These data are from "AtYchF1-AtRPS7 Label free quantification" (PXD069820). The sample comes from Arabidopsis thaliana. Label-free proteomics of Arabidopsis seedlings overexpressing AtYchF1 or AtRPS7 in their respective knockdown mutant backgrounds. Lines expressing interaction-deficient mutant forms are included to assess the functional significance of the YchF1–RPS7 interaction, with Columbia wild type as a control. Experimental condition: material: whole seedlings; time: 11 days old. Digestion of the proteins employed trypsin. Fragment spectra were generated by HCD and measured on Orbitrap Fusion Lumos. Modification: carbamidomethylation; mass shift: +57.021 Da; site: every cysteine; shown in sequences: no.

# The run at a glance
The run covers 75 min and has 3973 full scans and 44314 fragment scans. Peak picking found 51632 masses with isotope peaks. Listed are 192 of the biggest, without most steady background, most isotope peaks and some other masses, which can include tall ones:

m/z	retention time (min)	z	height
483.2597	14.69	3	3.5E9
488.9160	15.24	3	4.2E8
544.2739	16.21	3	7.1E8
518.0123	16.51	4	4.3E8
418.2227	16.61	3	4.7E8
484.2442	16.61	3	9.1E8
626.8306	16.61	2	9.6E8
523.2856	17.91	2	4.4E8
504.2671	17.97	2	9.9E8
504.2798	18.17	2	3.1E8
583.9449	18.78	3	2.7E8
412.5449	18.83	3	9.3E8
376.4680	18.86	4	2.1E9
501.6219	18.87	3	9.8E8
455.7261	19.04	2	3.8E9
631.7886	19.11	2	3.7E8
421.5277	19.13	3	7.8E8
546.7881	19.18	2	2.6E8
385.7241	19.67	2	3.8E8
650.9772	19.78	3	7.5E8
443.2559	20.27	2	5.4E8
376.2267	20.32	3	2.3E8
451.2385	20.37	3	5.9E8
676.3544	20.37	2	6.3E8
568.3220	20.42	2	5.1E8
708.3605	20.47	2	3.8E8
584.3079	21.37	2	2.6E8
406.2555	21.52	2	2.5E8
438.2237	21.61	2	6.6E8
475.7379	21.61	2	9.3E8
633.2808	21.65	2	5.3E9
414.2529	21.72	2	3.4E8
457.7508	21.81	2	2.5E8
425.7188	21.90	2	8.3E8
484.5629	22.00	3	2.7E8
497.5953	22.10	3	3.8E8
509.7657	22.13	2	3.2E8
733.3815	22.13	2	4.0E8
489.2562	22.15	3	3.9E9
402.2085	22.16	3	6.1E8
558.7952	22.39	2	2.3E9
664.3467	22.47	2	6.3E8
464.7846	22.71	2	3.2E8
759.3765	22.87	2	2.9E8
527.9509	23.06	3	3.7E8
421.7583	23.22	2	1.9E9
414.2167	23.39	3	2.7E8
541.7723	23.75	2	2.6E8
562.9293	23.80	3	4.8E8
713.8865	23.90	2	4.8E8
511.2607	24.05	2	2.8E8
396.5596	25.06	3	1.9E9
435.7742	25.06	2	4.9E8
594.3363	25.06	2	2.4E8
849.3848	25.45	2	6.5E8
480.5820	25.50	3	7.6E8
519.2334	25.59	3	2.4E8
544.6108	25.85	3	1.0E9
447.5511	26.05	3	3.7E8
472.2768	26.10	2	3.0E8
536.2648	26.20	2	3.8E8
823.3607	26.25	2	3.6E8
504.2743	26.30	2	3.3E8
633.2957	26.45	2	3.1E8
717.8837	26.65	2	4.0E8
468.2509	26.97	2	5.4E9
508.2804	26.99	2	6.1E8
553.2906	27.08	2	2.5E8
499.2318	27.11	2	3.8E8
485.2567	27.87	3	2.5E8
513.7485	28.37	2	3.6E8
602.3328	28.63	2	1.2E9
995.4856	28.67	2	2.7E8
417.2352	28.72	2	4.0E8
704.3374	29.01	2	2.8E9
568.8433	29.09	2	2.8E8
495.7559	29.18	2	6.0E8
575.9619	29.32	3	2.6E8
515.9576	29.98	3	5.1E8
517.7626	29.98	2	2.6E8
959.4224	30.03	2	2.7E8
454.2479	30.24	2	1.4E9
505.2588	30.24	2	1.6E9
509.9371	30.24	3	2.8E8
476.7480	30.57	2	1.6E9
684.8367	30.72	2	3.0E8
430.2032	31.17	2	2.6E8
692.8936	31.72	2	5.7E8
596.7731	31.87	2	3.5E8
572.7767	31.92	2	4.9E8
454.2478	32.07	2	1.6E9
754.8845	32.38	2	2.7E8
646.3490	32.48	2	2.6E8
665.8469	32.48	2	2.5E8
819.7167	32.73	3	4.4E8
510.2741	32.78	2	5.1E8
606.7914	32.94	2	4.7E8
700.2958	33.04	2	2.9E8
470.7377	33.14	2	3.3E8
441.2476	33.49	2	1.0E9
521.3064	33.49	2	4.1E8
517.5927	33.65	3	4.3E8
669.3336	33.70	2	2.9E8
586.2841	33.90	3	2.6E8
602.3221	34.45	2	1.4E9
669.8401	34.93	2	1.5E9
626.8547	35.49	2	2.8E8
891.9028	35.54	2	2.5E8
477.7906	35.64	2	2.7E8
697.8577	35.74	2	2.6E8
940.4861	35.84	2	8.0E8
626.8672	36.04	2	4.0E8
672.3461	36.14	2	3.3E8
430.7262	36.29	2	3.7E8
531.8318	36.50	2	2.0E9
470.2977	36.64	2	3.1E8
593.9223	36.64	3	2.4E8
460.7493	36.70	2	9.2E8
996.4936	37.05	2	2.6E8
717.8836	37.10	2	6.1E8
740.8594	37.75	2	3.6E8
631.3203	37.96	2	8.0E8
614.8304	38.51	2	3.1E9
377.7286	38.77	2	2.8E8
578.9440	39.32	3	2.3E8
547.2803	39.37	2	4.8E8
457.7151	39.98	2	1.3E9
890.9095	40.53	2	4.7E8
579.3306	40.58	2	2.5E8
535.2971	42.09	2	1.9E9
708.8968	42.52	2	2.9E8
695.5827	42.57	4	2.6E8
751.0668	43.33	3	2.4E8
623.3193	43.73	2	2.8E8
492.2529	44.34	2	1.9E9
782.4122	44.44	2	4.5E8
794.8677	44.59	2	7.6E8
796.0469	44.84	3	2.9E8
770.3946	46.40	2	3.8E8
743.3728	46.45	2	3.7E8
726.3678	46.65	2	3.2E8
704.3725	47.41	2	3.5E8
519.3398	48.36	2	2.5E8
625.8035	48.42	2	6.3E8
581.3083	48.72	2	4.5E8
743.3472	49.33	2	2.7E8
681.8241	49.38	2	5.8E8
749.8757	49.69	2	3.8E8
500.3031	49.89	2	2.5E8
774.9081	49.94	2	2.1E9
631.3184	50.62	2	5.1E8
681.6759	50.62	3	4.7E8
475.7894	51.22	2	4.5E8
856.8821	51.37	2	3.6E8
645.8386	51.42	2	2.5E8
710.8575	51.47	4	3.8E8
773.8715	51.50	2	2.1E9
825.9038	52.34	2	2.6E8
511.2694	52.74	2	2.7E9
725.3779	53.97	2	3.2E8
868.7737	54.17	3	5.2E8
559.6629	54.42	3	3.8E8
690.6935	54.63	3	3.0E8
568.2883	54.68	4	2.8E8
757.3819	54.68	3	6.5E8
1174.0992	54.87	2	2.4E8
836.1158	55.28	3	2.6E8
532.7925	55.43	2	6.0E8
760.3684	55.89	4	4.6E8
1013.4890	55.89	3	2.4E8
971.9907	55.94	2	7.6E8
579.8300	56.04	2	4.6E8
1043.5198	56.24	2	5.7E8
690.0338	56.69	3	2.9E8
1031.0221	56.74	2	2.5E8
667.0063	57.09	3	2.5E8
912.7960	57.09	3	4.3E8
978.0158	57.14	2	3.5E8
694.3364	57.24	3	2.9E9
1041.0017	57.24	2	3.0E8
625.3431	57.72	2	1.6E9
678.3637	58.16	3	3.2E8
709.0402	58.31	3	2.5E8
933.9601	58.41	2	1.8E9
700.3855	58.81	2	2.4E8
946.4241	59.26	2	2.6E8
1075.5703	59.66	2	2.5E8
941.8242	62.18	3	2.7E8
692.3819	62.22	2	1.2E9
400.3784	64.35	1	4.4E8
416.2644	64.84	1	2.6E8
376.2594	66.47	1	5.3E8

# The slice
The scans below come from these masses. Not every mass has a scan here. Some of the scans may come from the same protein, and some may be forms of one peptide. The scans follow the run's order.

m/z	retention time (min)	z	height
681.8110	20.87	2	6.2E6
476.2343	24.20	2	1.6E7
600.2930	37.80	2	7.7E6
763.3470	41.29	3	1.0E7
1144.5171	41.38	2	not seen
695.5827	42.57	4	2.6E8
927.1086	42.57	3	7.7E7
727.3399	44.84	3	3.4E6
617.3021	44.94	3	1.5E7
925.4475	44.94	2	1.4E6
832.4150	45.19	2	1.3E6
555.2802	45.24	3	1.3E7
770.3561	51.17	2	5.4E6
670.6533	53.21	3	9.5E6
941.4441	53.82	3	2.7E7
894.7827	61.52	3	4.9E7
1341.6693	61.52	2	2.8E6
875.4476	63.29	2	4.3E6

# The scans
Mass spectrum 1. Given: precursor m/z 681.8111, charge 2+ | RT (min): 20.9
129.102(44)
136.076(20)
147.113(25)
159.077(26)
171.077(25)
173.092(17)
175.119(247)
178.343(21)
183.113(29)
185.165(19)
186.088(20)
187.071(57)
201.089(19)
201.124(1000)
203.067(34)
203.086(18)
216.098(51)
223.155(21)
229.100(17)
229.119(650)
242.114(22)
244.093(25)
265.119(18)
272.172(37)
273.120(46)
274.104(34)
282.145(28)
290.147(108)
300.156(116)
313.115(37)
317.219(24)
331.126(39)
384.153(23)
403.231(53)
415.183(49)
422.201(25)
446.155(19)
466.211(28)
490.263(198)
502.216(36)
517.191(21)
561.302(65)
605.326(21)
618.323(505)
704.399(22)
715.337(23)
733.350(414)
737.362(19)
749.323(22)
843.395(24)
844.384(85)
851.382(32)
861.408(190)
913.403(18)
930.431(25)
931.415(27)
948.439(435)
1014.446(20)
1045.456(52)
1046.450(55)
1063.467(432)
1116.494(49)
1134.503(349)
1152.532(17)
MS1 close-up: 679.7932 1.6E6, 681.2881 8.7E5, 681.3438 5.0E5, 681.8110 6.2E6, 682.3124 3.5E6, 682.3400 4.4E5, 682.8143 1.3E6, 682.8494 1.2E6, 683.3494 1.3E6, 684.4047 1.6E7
Ions assigned:
m/z 175.119: y1
m/z 290.147: y2
m/z 403.231: y3
m/z 490.263: y4
m/z 561.302: y5
m/z 618.323: y6
m/z 733.350: y7
m/z 861.408: y8
m/z 948.439: y9
m/z 1063.467: y10
m/z 1134.503: y11
m/z 229.119: b2
m/z 300.156: b3
m/z 415.183: b4
m/z 502.216: b5
m/z 273.120: y2-NH3
m/z 715.337: y7-H2O
m/z 843.395: y8-H2O
m/z 844.384: y8-NH3
m/z 422.201: y8-H2O²⁺
m/z 930.431: y9-H2O
m/z 931.415: y9-NH3
m/z 466.211: y9-NH3²⁺
m/z 1045.456: y10-H2O
m/z 1046.450: y10-NH3
m/z 1116.494: y11-H2O
m/z 282.145: b3-H2O
m/z 201.124: a2
m/z 159.077: AS internal
m/z 187.071: AD internal
m/z 203.067: DS internal
m/z 216.098: SQ internal
m/z 244.093: QD internal
m/z 274.104: ADS internal
m/z 313.115: DSQ-H2O internal
m/z 331.126: DSQ internal
m/z 446.155: DSQD internal
Ranking:
1. DLADSQDGASIDR: firm

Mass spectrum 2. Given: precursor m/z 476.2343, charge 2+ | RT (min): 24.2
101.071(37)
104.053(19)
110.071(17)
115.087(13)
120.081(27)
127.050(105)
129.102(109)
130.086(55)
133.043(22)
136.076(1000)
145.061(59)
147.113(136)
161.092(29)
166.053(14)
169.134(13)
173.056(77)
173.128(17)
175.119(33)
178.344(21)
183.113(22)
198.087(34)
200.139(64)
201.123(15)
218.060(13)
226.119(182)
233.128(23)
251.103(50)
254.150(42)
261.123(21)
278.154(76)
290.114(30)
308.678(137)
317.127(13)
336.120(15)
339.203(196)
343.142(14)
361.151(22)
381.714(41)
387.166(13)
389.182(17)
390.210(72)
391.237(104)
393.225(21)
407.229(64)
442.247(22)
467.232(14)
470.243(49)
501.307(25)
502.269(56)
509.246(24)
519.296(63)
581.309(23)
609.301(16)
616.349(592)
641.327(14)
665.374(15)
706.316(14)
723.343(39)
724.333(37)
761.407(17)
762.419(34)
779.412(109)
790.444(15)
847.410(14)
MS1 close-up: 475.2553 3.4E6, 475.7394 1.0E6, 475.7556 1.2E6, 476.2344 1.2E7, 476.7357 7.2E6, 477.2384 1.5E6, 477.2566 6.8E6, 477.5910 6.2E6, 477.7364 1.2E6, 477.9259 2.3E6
Ions assigned:
m/z 147.113: y1
m/z 278.154: y2
m/z 391.237: y3
m/z 519.296: y4
m/z 616.349: y5
m/z 308.678: y5²⁺
m/z 779.412: y6
m/z 390.210: y6²⁺
m/z 173.056: b2
m/z 336.120: b3
m/z 129.102: y1-H2O
m/z 130.086: y1-NH3
m/z 502.269: y4-NH3
m/z 145.061: a2
m/z 467.232: prec-H2O²⁺
m/z 226.119: PQ internal
m/z 233.128: YP-CO internal
m/z 261.123: YP internal
m/z 339.203: PQI internal
m/z 389.182: YPQ internal
m/z 470.243: PQIM internal
m/z 101.071: Q immonium
m/z 104.053: M immonium
m/z 136.076: Y immonium
Ranking:
1. GDYPQIMK: firm

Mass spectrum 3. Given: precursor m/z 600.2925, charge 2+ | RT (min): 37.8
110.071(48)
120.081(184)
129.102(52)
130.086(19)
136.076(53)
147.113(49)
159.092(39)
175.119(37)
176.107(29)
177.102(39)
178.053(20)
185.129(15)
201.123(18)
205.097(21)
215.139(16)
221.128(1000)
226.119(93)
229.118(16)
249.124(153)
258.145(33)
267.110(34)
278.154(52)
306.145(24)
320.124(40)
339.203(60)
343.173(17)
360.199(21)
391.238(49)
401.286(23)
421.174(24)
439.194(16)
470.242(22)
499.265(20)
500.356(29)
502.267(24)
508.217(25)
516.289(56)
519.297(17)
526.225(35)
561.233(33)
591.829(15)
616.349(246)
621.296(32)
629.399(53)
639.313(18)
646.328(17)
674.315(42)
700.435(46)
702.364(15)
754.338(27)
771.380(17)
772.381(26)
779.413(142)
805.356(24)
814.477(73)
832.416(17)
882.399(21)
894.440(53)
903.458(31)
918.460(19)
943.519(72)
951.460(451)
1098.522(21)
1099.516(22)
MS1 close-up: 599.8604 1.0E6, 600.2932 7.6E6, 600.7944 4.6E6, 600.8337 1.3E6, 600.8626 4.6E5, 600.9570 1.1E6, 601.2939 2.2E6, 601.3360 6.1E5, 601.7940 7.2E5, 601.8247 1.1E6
Relative to scan 2, this peptide measures about 248.12 Da heavier. The peaks in common include that scan's y1, y2, y3, y4, y5 and y6. Moved by the same mass: that scan's b2 to 421.174 (b4 here).
Ions assigned:
m/z 147.113: y1
m/z 278.154: y2
m/z 391.238: y3
m/z 519.297: y4
m/z 616.349: y5
m/z 779.413: y6
m/z 894.440: y7
m/z 951.460: y8
m/z 1098.522: y9
m/z 249.124: b2
m/z 306.145: b3
m/z 421.174: b4
m/z 129.102: y1-H2O
m/z 130.086: y1-NH3
m/z 502.267: y4-NH3
m/z 221.128: a2
m/z 177.102: FG-CO internal
m/z 205.097: FG internal
m/z 226.119: PQ internal
m/z 320.124: FGD internal
m/z 339.203: PQI internal
m/z 470.242: PQIM internal
m/z 120.081: F immonium
m/z 136.076: Y immonium
m/z 1099.516: y9 iso1
Ranking:
1. TFGDYPQIMK: firm

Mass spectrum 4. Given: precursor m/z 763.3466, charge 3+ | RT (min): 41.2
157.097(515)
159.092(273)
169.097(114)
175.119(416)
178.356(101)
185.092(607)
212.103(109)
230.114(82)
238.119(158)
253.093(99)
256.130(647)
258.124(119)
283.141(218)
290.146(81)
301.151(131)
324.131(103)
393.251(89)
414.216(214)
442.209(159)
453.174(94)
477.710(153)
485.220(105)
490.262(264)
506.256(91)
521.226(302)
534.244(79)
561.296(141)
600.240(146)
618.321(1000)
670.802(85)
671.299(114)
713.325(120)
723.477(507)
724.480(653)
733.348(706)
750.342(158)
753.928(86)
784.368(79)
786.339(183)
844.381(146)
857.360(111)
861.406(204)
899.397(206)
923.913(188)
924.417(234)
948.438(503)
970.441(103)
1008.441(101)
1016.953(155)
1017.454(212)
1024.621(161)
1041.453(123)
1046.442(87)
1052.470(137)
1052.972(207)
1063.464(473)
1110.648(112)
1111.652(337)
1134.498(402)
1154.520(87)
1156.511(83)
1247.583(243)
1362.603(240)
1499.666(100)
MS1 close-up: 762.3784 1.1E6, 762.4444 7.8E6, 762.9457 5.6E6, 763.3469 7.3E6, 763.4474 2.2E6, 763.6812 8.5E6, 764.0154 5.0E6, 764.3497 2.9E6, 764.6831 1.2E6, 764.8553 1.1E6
Compared with scan 1, this peptide measures about 925.41 Da heavier. Recurring here: scan 1's y4, y5, y6, y7, y8, y9, y10 and y11. Moved by the same mass: scan 1's b2 to 1154.520 (b10 here).
Ions assigned:
m/z 175.119: y1
m/z 290.146: y2
m/z 490.262: y4
m/z 561.296: y5
m/z 618.321: y6
m/z 733.348: y7
m/z 861.406: y8
m/z 948.438: y9
m/z 1063.464: y10
m/z 1134.498: y11
m/z 1247.583: y12
m/z 1362.603: y13
m/z 1499.666: y14
m/z 750.342: y14²⁺
m/z 923.913: y17²⁺
m/z 1016.953: y18²⁺
m/z 1052.470: y19²⁺
m/z 185.092: b2
m/z 256.130: b3
m/z 442.209: b4
m/z 1041.453: b9
m/z 521.226: b9²⁺
m/z 1154.520: b10
m/z 670.802: b12²⁺
m/z 301.151: y6-NH3²⁺
m/z 844.381: y8-NH3
m/z 1046.442: y10-NH3
m/z 1008.441: y18-NH3²⁺
m/z 238.119: b3-H2O
m/z 157.097: a2
m/z 414.216: a4
m/z 169.097: PA internal
m/z 253.093: HD internal
m/z 258.124: AW internal
m/z 324.131: AHD internal
m/z 453.174: EAHD internal
m/z 159.092: W immonium
m/z 671.299: b12²⁺ iso1
m/z 924.417: y17²⁺ iso1
m/z 1017.454: y18²⁺ iso1
m/z 1052.972: y19²⁺ iso1
Ranking:
1. SPAWFEAHDLADSQDGASIDR: firm

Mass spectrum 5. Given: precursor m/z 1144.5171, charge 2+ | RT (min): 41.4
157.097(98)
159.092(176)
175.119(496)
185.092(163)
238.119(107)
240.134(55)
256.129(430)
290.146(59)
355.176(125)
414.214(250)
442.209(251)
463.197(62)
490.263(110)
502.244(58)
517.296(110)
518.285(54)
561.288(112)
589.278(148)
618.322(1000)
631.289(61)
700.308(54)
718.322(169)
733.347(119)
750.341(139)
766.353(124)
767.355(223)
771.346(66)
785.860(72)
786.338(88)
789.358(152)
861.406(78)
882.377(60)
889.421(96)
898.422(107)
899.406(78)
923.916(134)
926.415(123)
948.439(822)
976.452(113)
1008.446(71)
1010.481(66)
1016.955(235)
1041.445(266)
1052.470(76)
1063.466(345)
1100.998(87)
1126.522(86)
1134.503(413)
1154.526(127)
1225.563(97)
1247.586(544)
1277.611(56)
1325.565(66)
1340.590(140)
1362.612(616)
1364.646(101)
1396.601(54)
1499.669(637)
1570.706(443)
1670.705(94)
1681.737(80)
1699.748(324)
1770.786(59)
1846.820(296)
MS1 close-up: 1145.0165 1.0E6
Same neutral mass as scan 4, at another charge and at about the same time. The peaks in common include that scan's y11, y12, y13, y14, y14²⁺, y17²⁺, y18²⁺ and y19²⁺.
Ions assigned:
m/z 175.119: y1
m/z 290.146: y2
m/z 490.263: y4
m/z 618.322: y6
m/z 733.347: y7
m/z 861.406: y8
m/z 948.439: y9
m/z 1063.466: y10
m/z 1134.503: y11
m/z 1247.586: y12
m/z 1362.612: y13
m/z 1499.669: y14
m/z 750.341: y14²⁺
m/z 1570.706: y15
m/z 785.860: y15²⁺
m/z 1699.748: y16
m/z 1846.820: y17
m/z 923.916: y17²⁺
m/z 1016.955: y18²⁺
m/z 1052.470: y19²⁺
m/z 1100.998: y20²⁺
m/z 185.092: b2
m/z 256.129: b3
m/z 442.209: b4
m/z 589.278: b5
m/z 718.322: b6
m/z 789.358: b7
m/z 926.415: b8
m/z 1041.445: b9
m/z 1154.526: b10
m/z 1225.563: b11
m/z 1340.590: b12
m/z 1670.705: b15
m/z 1681.737: y16-H2O
m/z 1008.446: y18-NH3²⁺
m/z 238.119: b3-H2O
m/z 700.308: b6-H2O
m/z 771.346: b7-H2O
m/z 157.097: a2
m/z 414.214: a4
m/z 898.422: a8
m/z 355.176: PAW internal
m/z 463.197: WFE internal
m/z 502.244: PAWF internal
m/z 631.289: PAWFE internal
m/z 159.092: W immonium
Ranking:
1. SPAWFEAHDLADSQDGASIDR: firm

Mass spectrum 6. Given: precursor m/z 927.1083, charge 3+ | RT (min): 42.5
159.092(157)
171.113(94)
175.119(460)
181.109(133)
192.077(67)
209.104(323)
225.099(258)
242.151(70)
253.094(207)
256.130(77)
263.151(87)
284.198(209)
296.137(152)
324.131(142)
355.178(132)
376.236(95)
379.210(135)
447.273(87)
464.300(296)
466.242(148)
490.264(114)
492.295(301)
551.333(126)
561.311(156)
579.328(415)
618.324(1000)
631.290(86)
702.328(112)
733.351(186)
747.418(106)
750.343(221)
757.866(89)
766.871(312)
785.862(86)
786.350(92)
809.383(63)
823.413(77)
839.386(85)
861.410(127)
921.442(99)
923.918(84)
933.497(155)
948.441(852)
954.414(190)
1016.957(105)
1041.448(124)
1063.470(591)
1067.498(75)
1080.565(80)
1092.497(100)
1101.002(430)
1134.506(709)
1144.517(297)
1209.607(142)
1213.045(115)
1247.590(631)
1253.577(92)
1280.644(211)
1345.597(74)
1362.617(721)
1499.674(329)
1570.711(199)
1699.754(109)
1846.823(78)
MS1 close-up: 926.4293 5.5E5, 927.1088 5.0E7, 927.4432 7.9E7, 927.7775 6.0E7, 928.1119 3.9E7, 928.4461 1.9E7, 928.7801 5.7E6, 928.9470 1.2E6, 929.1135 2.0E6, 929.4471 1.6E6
Compared with scan 5, this peptide measures about 491.28 Da heavier. The peaks in common include scan 5's y14²⁺, y15, y15²⁺, y16, y17, y17²⁺, y18²⁺ and y20²⁺. Shifted by that mass: that scan's b3 to 747.418 (b8 here), b4 to 933.497 (b9 here), b5 to 1080.565 (b10 here), b6 to 1209.607 (b11 here), b7 to 1280.644 (b12 here).
Ions assigned:
m/z 175.119: y1
m/z 490.264: y4
m/z 618.324: y6
m/z 733.351: y7
m/z 861.410: y8
m/z 948.441: y9
m/z 1063.470: y10
m/z 1134.506: y11
m/z 1247.590: y12
m/z 1362.617: y13
m/z 1499.674: y14
m/z 750.343: y14²⁺
m/z 1570.711: y15
m/z 785.862: y15²⁺
m/z 1699.754: y16
m/z 1846.823: y17
m/z 923.918: y17²⁺
m/z 1016.957: y18²⁺
m/z 1101.002: y20²⁺
m/z 1144.517: y21²⁺
m/z 1213.045: y22²⁺
m/z 171.113: b2
m/z 284.198: b3
m/z 492.295: b5
m/z 579.328: b6
m/z 747.418: b8
m/z 933.497: b9
m/z 1080.565: b10
m/z 1209.607: b11
m/z 1280.644: b12
m/z 766.871: b14²⁺
m/z 823.413: b15²⁺
m/z 1345.597: y13-NH3
m/z 1092.497: y20-NH3²⁺
m/z 561.311: b6-H2O
m/z 757.866: b14-H2O²⁺
m/z 464.300: a5
m/z 551.333: a6
m/z 921.442: prec-NH3³⁺
m/z 181.109: AH-CO internal
m/z 209.104: AH internal
m/z 225.099: HS internal
m/z 242.151: GIA internal
m/z 253.094: HD internal
m/z 256.130: SPA internal
m/z 296.137: AHS internal
m/z 324.131: AHD internal
m/z 355.178: PAW internal
m/z 379.210: GIAH internal
m/z 631.290: PAWFE internal
m/z 702.328: PAWFEA internal
m/z 159.092: W immonium
Ranking:
1. IGIAHSPAWFEAHDLADSQDGASIDR: firm

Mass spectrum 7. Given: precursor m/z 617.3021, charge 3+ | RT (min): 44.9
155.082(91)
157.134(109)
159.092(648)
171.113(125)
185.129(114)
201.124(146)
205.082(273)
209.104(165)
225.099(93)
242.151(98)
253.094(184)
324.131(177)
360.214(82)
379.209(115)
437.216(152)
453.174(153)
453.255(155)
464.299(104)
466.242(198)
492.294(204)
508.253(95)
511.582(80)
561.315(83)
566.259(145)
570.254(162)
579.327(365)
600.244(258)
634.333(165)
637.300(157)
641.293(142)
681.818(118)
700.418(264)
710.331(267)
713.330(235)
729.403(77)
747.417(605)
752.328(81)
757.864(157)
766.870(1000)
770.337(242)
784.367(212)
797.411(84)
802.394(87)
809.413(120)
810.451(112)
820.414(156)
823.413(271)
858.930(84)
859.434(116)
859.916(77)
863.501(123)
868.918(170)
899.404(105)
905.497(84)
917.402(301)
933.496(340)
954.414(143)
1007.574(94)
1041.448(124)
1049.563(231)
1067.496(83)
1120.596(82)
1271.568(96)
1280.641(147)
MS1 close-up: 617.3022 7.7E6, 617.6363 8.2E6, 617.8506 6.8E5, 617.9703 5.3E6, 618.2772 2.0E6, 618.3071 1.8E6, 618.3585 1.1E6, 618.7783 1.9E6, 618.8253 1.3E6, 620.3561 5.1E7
Relative to scan 6, the neutral mass is about 929.42 Da lighter. The peaks in common include that scan's b2, b5, b6, b8, b9, b12, b14²⁺ and b15²⁺. Moved by the same mass: that scan's y11 to 205.082 (y2 here), y14 to 570.254 (y5 here), y15 to 641.293 (y6 here), y16 to 770.337 (y7 here), y17 to 917.402 (y8 here).
Ions assigned:
m/z 205.082: y2
m/z 570.254: y5
m/z 641.293: y6
m/z 770.337: y7
m/z 917.402: y8
m/z 1271.568: y11
m/z 171.113: b2
m/z 492.294: b5
m/z 579.327: b6
m/z 747.417: b8
m/z 933.496: b9
m/z 1280.641: b12
m/z 766.870: b14²⁺
m/z 823.413: b15²⁺
m/z 858.930: b16²⁺
m/z 752.328: y7-H2O
m/z 561.315: b6-H2O
m/z 729.403: b8-H2O
m/z 757.864: b14-H2O²⁺
m/z 464.299: a5
m/z 905.497: a9
m/z 157.134: IA-CO internal
m/z 185.129: IA internal
m/z 209.104: AH internal
m/z 225.099: HS internal
m/z 242.151: GIA internal
m/z 253.094: HD internal
m/z 324.131: AHD internal
m/z 379.209: GIAH internal
m/z 437.216: AHDL internal
m/z 453.174: EAHD internal
m/z 159.092: W immonium
m/z 859.434: b16²⁺ iso1
Ranking:
1. IGIAHSPAWFEAHDLAD: firm

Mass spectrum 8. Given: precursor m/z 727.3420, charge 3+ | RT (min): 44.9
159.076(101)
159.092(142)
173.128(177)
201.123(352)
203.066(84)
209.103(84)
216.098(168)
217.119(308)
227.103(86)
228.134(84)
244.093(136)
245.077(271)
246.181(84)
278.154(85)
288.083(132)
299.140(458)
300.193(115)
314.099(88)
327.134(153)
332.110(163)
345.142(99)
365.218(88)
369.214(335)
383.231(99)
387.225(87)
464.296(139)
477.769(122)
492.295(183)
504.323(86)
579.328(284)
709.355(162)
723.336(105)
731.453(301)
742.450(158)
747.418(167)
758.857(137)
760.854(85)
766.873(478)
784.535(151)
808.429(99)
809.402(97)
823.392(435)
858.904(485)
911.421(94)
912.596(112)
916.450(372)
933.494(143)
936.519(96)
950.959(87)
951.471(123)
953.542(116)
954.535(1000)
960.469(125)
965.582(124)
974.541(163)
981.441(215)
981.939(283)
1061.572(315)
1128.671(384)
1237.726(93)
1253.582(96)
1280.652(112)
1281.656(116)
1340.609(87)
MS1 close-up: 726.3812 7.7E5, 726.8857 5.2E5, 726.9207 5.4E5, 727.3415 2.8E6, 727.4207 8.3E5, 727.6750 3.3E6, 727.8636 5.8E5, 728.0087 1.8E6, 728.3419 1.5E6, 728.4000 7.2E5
Against scan 7, this peptide measures about 330.12 Da heavier. Shared peaks include scan 7's b5, b6, b8, b9, b12 and b14²⁺.
Ions assigned:
m/z 492.295: b5
m/z 579.328: b6
m/z 747.418: b8
m/z 933.494: b9
m/z 1280.652: b12
m/z 709.355: b13²⁺
m/z 766.873: b14²⁺
m/z 916.450: b17²⁺
m/z 244.093: y2-H2O
m/z 245.077: y2-NH3
m/z 332.110: y3-NH3
m/z 950.959: b18-H2O²⁺
m/z 159.092: W immonium
m/z 1281.656: b12 iso1
Ranking:
1. IGIAHSPAWFEAHDLADSQD: good

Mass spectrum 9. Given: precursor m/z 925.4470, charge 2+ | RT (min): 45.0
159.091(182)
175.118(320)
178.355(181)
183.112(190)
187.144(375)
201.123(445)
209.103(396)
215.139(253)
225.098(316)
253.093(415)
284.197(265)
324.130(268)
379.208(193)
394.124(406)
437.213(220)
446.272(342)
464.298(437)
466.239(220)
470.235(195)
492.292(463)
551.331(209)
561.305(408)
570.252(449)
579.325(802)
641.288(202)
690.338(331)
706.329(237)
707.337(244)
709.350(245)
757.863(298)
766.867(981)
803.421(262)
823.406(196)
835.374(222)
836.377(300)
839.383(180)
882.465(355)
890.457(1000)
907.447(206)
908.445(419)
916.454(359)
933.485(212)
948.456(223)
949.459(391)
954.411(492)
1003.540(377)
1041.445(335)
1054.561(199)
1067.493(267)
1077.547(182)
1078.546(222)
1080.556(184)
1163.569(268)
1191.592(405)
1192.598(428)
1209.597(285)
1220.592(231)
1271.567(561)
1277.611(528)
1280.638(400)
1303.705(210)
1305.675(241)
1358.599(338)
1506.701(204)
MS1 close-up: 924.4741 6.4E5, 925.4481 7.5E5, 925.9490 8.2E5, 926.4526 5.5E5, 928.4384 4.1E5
Same neutral mass as scan 7, at another charge and at about the same time. Recurring here: scan 7's b6, b9, b12, b14²⁺, b15²⁺, y5, y6 and y11.
Ions assigned:
m/z 570.252: y5
m/z 641.288: y6
m/z 1271.567: y11
m/z 1358.599: y12
m/z 284.197: b3
m/z 492.292: b5
m/z 579.325: b6
m/z 933.485: b9
m/z 1080.556: b10
m/z 1209.597: b11
m/z 1280.638: b12
m/z 709.350: b13²⁺
m/z 766.867: b14²⁺
m/z 823.406: b15²⁺
m/z 1191.592: b11-H2O
m/z 757.863: b14-H2O²⁺
m/z 464.298: a5
m/z 551.331: a6
m/z 324.130: AHD internal
m/z 379.208: GIAH internal
m/z 437.213: AHDL internal
m/z 159.091: W immonium
m/z 1192.598: b11-H2O iso1
Ranking:
1. IGIAHSPAWFEAHDLAD: firm

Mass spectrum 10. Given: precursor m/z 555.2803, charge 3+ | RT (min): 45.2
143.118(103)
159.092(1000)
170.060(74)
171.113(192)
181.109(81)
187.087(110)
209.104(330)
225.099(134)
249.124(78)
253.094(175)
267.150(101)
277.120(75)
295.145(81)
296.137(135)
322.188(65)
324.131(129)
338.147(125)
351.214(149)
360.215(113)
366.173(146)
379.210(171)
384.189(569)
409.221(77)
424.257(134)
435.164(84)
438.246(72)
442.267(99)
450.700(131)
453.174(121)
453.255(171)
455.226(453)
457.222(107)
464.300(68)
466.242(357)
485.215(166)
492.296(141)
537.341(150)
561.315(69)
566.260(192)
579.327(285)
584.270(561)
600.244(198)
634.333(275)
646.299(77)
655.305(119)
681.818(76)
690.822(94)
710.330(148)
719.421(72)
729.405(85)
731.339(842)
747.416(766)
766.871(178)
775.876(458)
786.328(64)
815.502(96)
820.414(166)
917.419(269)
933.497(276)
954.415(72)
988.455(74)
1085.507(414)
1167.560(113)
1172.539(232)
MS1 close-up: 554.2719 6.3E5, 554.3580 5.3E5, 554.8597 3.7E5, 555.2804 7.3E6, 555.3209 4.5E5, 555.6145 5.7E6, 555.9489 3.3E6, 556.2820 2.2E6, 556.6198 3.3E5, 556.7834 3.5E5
Against scan 9, the neutral mass is about 186.06 Da lighter. Shared peaks include scan 9's b5, b6, b9 and b14²⁺. Shifted by that mass: scan 9's y5 to 384.189 (y3 here), y6 to 455.226 (y4 here), y11 to 1085.507 (y9 here), y12 to 1172.539 (y10 here).
Ions assigned:
m/z 384.189: y3
m/z 455.226: y4
m/z 584.270: y5
m/z 731.339: y6
m/z 366.173: y6²⁺
m/z 917.419: y7
m/z 988.455: y8
m/z 1085.507: y9
m/z 1172.539: y10
m/z 655.305: y11²⁺
m/z 690.822: y12²⁺
m/z 775.876: y14²⁺
m/z 171.113: b2
m/z 492.296: b5
m/z 579.327: b6
m/z 747.416: b8
m/z 933.497: b9
m/z 766.871: b14²⁺
m/z 566.260: y5-H2O
m/z 646.299: y11-H2O²⁺
m/z 681.818: y12-H2O²⁺
m/z 561.315: b6-H2O
m/z 729.405: b8-H2O
m/z 143.118: a2
m/z 464.300: a5
m/z 719.421: a8
m/z 181.109: AH-CO internal
m/z 209.104: AH internal
m/z 225.099: HS internal
m/z 249.124: FE-CO internal
m/z 253.094: HD internal
m/z 277.120: FE internal
m/z 296.137: AHS internal
m/z 322.188: IAH internal
m/z 324.131: AHD internal
m/z 338.147: EAH internal
m/z 379.210: GIAH internal
m/z 409.221: IAHS internal
m/z 453.174: EAHD internal
m/z 485.215: FEAH internal
m/z 159.092: W immonium
Ranking:
1. IGIAHSPAWFEAHDL: firm

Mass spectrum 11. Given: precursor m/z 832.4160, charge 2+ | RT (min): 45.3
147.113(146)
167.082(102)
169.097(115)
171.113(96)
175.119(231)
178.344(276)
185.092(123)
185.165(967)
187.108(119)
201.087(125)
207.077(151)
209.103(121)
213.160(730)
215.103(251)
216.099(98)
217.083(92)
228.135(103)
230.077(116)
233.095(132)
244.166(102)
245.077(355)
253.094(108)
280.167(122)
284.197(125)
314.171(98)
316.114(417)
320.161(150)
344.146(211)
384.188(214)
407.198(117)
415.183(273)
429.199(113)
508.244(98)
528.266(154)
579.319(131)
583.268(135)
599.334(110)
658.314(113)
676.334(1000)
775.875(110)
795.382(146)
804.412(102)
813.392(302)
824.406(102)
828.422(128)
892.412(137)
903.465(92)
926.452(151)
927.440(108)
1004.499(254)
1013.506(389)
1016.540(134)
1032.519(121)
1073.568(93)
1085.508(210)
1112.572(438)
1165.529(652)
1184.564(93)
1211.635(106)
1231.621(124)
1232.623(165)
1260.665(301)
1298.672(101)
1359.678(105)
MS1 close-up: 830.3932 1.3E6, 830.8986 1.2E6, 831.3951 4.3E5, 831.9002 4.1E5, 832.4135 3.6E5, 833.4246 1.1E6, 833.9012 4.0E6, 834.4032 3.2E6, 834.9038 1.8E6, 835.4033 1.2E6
Ions assigned:
m/z 384.188: y3
m/z 1085.508: y9
m/z 775.875: y14²⁺
m/z 171.113: b2
m/z 284.197: b3
Ranking:
1. IGIAHSPAWFEAHDL: tentative

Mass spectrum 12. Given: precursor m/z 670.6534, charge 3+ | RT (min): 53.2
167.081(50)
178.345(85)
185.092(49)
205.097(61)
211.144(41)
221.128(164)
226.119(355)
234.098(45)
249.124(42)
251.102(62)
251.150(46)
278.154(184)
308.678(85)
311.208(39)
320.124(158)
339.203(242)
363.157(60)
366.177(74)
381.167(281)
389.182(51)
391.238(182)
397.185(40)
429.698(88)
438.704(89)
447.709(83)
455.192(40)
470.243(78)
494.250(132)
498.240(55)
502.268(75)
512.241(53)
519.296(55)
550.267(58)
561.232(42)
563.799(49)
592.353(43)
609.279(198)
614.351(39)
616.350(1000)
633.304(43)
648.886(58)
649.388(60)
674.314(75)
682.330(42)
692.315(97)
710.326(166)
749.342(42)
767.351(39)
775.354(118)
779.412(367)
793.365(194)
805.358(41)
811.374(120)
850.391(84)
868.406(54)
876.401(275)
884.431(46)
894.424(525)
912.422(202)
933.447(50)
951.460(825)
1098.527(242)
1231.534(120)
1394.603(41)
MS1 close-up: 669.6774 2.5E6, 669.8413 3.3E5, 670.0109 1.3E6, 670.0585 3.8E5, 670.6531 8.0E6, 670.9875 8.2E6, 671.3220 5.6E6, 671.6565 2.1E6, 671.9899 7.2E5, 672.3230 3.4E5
Against scan 3, the neutral mass is about 810.37 Da heavier. Recurring here: scan 3's y2, y3, y4, y5, y6, y8 and y9. Shifted by that mass: scan 3's b4 to 1231.534 (b11 here).
Ions assigned:
m/z 278.154: y2
m/z 391.238: y3
m/z 519.296: y4
m/z 616.350: y5
m/z 308.678: y5²⁺
m/z 779.412: y6
m/z 951.460: y8
m/z 1098.527: y9
m/z 381.167: b3
m/z 494.250: b4
m/z 609.279: b5
m/z 710.326: b6
m/z 811.374: b7
m/z 912.422: b8
m/z 1231.534: b11
m/z 1394.603: b12
m/z 502.268: y4-NH3
m/z 933.447: y8-H2O
m/z 363.157: b3-H2O
m/z 692.315: b6-H2O
m/z 793.365: b7-H2O
m/z 397.185: b7-H2O²⁺
m/z 447.709: b8-H2O²⁺
m/z 682.330: a6
m/z 884.431: a8
m/z 205.097: FG internal
m/z 221.128: TF-CO internal
m/z 226.119: PQ internal
m/z 249.124: TF internal
m/z 251.150: HL internal
m/z 320.124: FGD internal
m/z 339.203: PQI internal
m/z 366.177: HLD internal
m/z 389.182: YPQ internal
m/z 470.243: PQIM internal
Ranking:
1. GWHLDTTTFGDYPQIMK: firm

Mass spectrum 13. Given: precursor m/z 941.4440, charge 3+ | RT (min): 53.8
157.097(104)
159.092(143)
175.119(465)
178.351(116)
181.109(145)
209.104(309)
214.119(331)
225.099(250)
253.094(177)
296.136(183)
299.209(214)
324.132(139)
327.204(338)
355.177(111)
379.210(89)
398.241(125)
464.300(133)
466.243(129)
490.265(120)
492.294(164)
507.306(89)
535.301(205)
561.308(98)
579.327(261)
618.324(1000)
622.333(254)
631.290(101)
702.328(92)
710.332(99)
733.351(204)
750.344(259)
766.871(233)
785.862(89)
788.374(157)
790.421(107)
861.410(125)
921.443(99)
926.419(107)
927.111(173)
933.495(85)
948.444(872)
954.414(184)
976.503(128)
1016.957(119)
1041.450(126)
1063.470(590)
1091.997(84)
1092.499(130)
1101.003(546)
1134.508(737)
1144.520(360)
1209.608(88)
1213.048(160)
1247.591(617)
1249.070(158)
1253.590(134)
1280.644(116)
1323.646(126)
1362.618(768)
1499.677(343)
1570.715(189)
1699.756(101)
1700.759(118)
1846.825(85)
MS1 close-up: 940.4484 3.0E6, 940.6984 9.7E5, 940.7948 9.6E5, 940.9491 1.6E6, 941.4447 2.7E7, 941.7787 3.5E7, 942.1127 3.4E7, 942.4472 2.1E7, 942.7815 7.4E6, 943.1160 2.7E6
Compared with scan 6, the neutral mass is about 43.01 Da heavier. Recurring here: that scan's y15, y15²⁺, y16, y17, y18²⁺, y20²⁺, y21²⁺ and y22²⁺. Shifted by that mass: scan 6's b2 to 214.119, b3 to 327.204, b5 to 535.301, b6 to 622.333, b8 to 790.421.
Ions assigned:
m/z 175.119: y1
m/z 490.265: y4
m/z 618.324: y6
m/z 733.351: y7
m/z 861.410: y8
m/z 948.444: y9
m/z 1063.470: y10
m/z 1134.508: y11
m/z 1247.591: y12
m/z 1362.618: y13
m/z 1499.677: y14
m/z 750.344: y14²⁺
m/z 1570.715: y15
m/z 785.862: y15²⁺
m/z 1699.756: y16
m/z 1846.825: y17
m/z 1016.957: y18²⁺
m/z 1101.003: y20²⁺
m/z 1144.520: y21²⁺
m/z 1213.048: y22²⁺
m/z 157.097: b1
m/z 214.119: b2
m/z 327.204: b3
m/z 398.241: b4
m/z 535.301: b5
m/z 622.333: b6
m/z 790.421: b8
m/z 976.503: b9
m/z 1323.646: b12
m/z 788.374: b14²⁺
m/z 1091.997: y20-H2O²⁺
m/z 1092.499: y20-NH3²⁺
m/z 299.209: a3
m/z 507.306: a5
m/z 181.109: AH-CO internal
m/z 209.104: AH internal
m/z 225.099: HS internal
m/z 253.094: HD internal
m/z 296.136: AHS internal
m/z 324.132: AHD internal
m/z 355.177: PAW internal
m/z 379.210: GIAH internal
m/z 631.290: PAWFE internal
m/z 702.328: PAWFEA internal
m/z 159.092: W immonium
m/z 1700.759: y16 iso1
Ranking:
1. [Carbamyl]-IGIAHSPAWFEAHDLADSQDGASIDR: good

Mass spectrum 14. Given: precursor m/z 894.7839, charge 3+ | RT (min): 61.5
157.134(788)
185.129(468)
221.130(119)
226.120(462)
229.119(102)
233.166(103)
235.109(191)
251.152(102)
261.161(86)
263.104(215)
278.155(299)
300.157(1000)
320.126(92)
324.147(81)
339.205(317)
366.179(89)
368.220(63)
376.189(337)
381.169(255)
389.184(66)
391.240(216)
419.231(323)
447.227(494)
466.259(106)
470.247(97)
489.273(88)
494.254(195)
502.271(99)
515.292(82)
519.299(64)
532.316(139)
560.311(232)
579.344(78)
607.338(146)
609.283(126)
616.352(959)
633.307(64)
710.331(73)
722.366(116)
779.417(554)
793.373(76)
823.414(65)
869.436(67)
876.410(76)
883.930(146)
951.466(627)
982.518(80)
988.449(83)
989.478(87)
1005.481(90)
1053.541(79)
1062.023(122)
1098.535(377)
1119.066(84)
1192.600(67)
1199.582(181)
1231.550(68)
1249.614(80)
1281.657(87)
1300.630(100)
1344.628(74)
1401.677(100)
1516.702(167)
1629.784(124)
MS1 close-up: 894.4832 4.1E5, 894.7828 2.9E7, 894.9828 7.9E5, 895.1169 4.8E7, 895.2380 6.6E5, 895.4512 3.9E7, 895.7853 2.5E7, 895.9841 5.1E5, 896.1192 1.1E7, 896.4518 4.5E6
Relative to scan 12, this peptide measures about 672.39 Da heavier. Shared peaks include scan 12's y2, y3, y4, y5, y6, y8 and y9.
Ions assigned:
m/z 278.155: y2
m/z 391.240: y3
m/z 519.299: y4
m/z 616.352: y5
m/z 779.417: y6
m/z 951.466: y8
m/z 1098.535: y9
m/z 1199.582: y10
m/z 1300.630: y11
m/z 1401.677: y12
m/z 1516.702: y13
m/z 1629.784: y14
m/z 883.930: y15²⁺
m/z 1005.481: y17²⁺
m/z 1062.023: y18²⁺
m/z 1249.614: y21²⁺
m/z 185.129: b2
m/z 300.157: b3
m/z 447.227: b4
m/z 560.311: b5
m/z 502.271: y4-NH3
m/z 157.134: a2
m/z 419.231: a4
m/z 532.316: a5
m/z 226.120: PQ internal
m/z 229.119: LD internal
m/z 233.166: FI-CO internal
m/z 235.109: DF-CO internal
m/z 251.152: HL internal
m/z 261.161: FI internal
m/z 263.104: DF internal
m/z 320.126: FGD internal
m/z 324.147: WH internal
m/z 339.205: PQI internal
m/z 366.179: HLD internal
m/z 376.189: LDF internal
m/z 381.169: GWH internal
m/z 389.184: YPQ internal
m/z 470.247: PQIM internal
m/z 489.273: LDFI internal
m/z 494.254: LGWH internal
Ranking:
1. ALDFILGWHLDTTTFGDYPQIMK: firm

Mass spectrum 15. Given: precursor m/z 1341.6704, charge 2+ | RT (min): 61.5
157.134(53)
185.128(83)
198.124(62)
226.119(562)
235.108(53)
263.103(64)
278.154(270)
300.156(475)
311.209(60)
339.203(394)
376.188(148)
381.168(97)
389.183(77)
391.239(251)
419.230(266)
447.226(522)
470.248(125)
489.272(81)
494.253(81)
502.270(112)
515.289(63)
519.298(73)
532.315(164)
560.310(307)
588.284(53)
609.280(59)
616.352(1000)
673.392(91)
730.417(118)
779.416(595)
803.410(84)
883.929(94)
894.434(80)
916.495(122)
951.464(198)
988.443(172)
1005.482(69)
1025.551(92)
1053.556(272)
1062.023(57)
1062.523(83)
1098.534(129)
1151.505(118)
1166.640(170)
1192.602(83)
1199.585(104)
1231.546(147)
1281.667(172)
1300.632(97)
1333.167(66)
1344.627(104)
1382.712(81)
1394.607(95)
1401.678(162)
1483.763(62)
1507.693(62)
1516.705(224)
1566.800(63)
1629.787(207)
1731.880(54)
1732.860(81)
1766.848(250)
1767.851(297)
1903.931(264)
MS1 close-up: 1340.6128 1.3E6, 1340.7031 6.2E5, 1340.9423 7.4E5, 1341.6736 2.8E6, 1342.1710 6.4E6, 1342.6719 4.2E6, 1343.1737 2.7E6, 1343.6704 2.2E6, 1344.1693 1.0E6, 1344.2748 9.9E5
Same neutral mass as scan 14, in a different charge state and at about the same time. Shared peaks include that scan's y10, y11, y12, y13, y14, y15²⁺, y17²⁺ and y18²⁺.
Ions assigned:
m/z 278.154: y2
m/z 391.239: y3
m/z 519.298: y4
m/z 616.352: y5
m/z 779.416: y6
m/z 894.434: y7
m/z 951.464: y8
m/z 1098.534: y9
m/z 1199.585: y10
m/z 1300.632: y11
m/z 1401.678: y12
m/z 1516.705: y13
m/z 1629.787: y14
m/z 1766.848: y15
m/z 883.929: y15²⁺
m/z 1005.482: y17²⁺
m/z 1062.023: y18²⁺
m/z 185.128: b2
m/z 300.156: b3
m/z 447.226: b4
m/z 560.310: b5
m/z 673.392: b6
m/z 730.417: b7
m/z 916.495: b8
m/z 1053.556: b9
m/z 1166.640: b10
m/z 1281.667: b11
m/z 1382.712: b12
m/z 1483.763: b13
m/z 1731.880: b15
m/z 1903.931: b17
m/z 502.270: y4-NH3
m/z 1566.800: b14-H2O
m/z 157.134: a2
m/z 419.230: a4
m/z 532.315: a5
m/z 1333.167: prec-NH3²⁺
m/z 198.124: PQ-CO internal
m/z 226.119: PQ internal
m/z 235.108: DF-CO internal
m/z 263.103: DF internal
m/z 339.203: PQI internal
m/z 376.188: LDF internal
m/z 381.168: GWH internal
m/z 389.183: YPQ internal
m/z 470.248: PQIM internal
m/z 489.272: LDFI internal
m/z 494.253: LGWH internal
m/z 1062.523: y18²⁺ iso1
m/z 1767.851: y15 iso1
Ranking:
1. ALDFILGWHLDTTTFGDYPQIMK: firm

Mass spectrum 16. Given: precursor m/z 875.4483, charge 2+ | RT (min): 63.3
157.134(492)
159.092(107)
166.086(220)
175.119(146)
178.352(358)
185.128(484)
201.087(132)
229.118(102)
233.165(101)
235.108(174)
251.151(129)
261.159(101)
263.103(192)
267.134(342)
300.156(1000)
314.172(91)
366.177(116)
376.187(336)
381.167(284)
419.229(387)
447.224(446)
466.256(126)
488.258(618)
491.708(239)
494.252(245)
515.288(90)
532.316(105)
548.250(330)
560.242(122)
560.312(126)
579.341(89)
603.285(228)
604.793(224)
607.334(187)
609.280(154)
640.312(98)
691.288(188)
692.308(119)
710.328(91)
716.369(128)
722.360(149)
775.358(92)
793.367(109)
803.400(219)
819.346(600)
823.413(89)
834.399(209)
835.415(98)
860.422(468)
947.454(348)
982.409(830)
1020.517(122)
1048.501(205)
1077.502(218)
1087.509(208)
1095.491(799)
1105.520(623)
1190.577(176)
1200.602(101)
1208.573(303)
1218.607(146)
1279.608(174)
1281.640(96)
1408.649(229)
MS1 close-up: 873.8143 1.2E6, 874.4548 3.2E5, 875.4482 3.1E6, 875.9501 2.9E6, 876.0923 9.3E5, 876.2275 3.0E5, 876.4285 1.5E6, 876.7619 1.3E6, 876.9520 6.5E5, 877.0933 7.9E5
Compared with scan 15, this peptide measures about 932.44 Da lighter. Recurring here: scan 15's b2, b3, b4 and b5. Shifted by that mass: scan 15's y9 to 166.086 (y1 here), y10 to 267.134 (y2 here), y15 to 834.399 (y7 here).
Ions assigned:
m/z 166.086: y1
m/z 267.134: y2
m/z 834.399: y7
m/z 1077.502: y9
m/z 1190.577: y10
m/z 185.128: b2
m/z 300.156: b3
m/z 447.224: b4
m/z 560.312: b5
m/z 157.134: a2
m/z 419.229: a4
m/z 532.316: a5
m/z 366.177: HLD internal
m/z 376.187: LDF internal
m/z 381.167: GWH internal
m/z 494.252: LGWH internal
m/z 159.092: W immonium
Ranking:
1. ALDFILGWHLDTTTF: firm

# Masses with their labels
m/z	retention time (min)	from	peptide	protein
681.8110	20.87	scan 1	DLADSQDGASIDR	BGLU23
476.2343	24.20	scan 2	GDYPQIMK	BGLU23 (or a close relative)
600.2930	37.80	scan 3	TFGDYPQIMK	BGLU23 (or a close relative)
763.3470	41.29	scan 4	SPAWFEAHDLADSQDGASIDR	BGLU23
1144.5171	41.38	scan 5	SPAWFEAHDLADSQDGASIDR	BGLU23
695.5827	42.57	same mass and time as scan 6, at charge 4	IGIAHSPAWFEAHDLADSQDGASIDR	BGLU23
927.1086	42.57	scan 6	IGIAHSPAWFEAHDLADSQDGASIDR	BGLU23
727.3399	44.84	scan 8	IGIAHSPAWFEAHDLADSQD	BGLU23
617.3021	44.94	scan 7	IGIAHSPAWFEAHDLAD	BGLU23
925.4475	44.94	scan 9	IGIAHSPAWFEAHDLAD	BGLU23
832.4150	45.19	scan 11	IGIAHSPAWFEAHDL (only a guess)	BGLU23, if the peptide is right
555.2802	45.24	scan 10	IGIAHSPAWFEAHDL	BGLU23
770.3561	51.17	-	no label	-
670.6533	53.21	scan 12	GWHLDTTTFGDYPQIMK	BGLU23
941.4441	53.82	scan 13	[Carbamyl]-IGIAHSPAWFEAHDLADSQDGASIDR	BGLU23
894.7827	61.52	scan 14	ALDFILGWHLDTTTFGDYPQIMK	BGLU23
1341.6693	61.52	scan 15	ALDFILGWHLDTTTFGDYPQIMK	BGLU23
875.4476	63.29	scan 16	ALDFILGWHLDTTTF	BGLU23

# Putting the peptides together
- Scans 1, 2, 3, 4, 5, 6, 7, 8, 9, 10, 12, 13, 14, 15 and 16: 11 peptides of Beta-glucosidase 23 (BGLU23, Q9SR37). These scans cover residues 268-316 of its 524 residues. 2 of the peptides could also come from a close relative. Scan 11 may belong here too.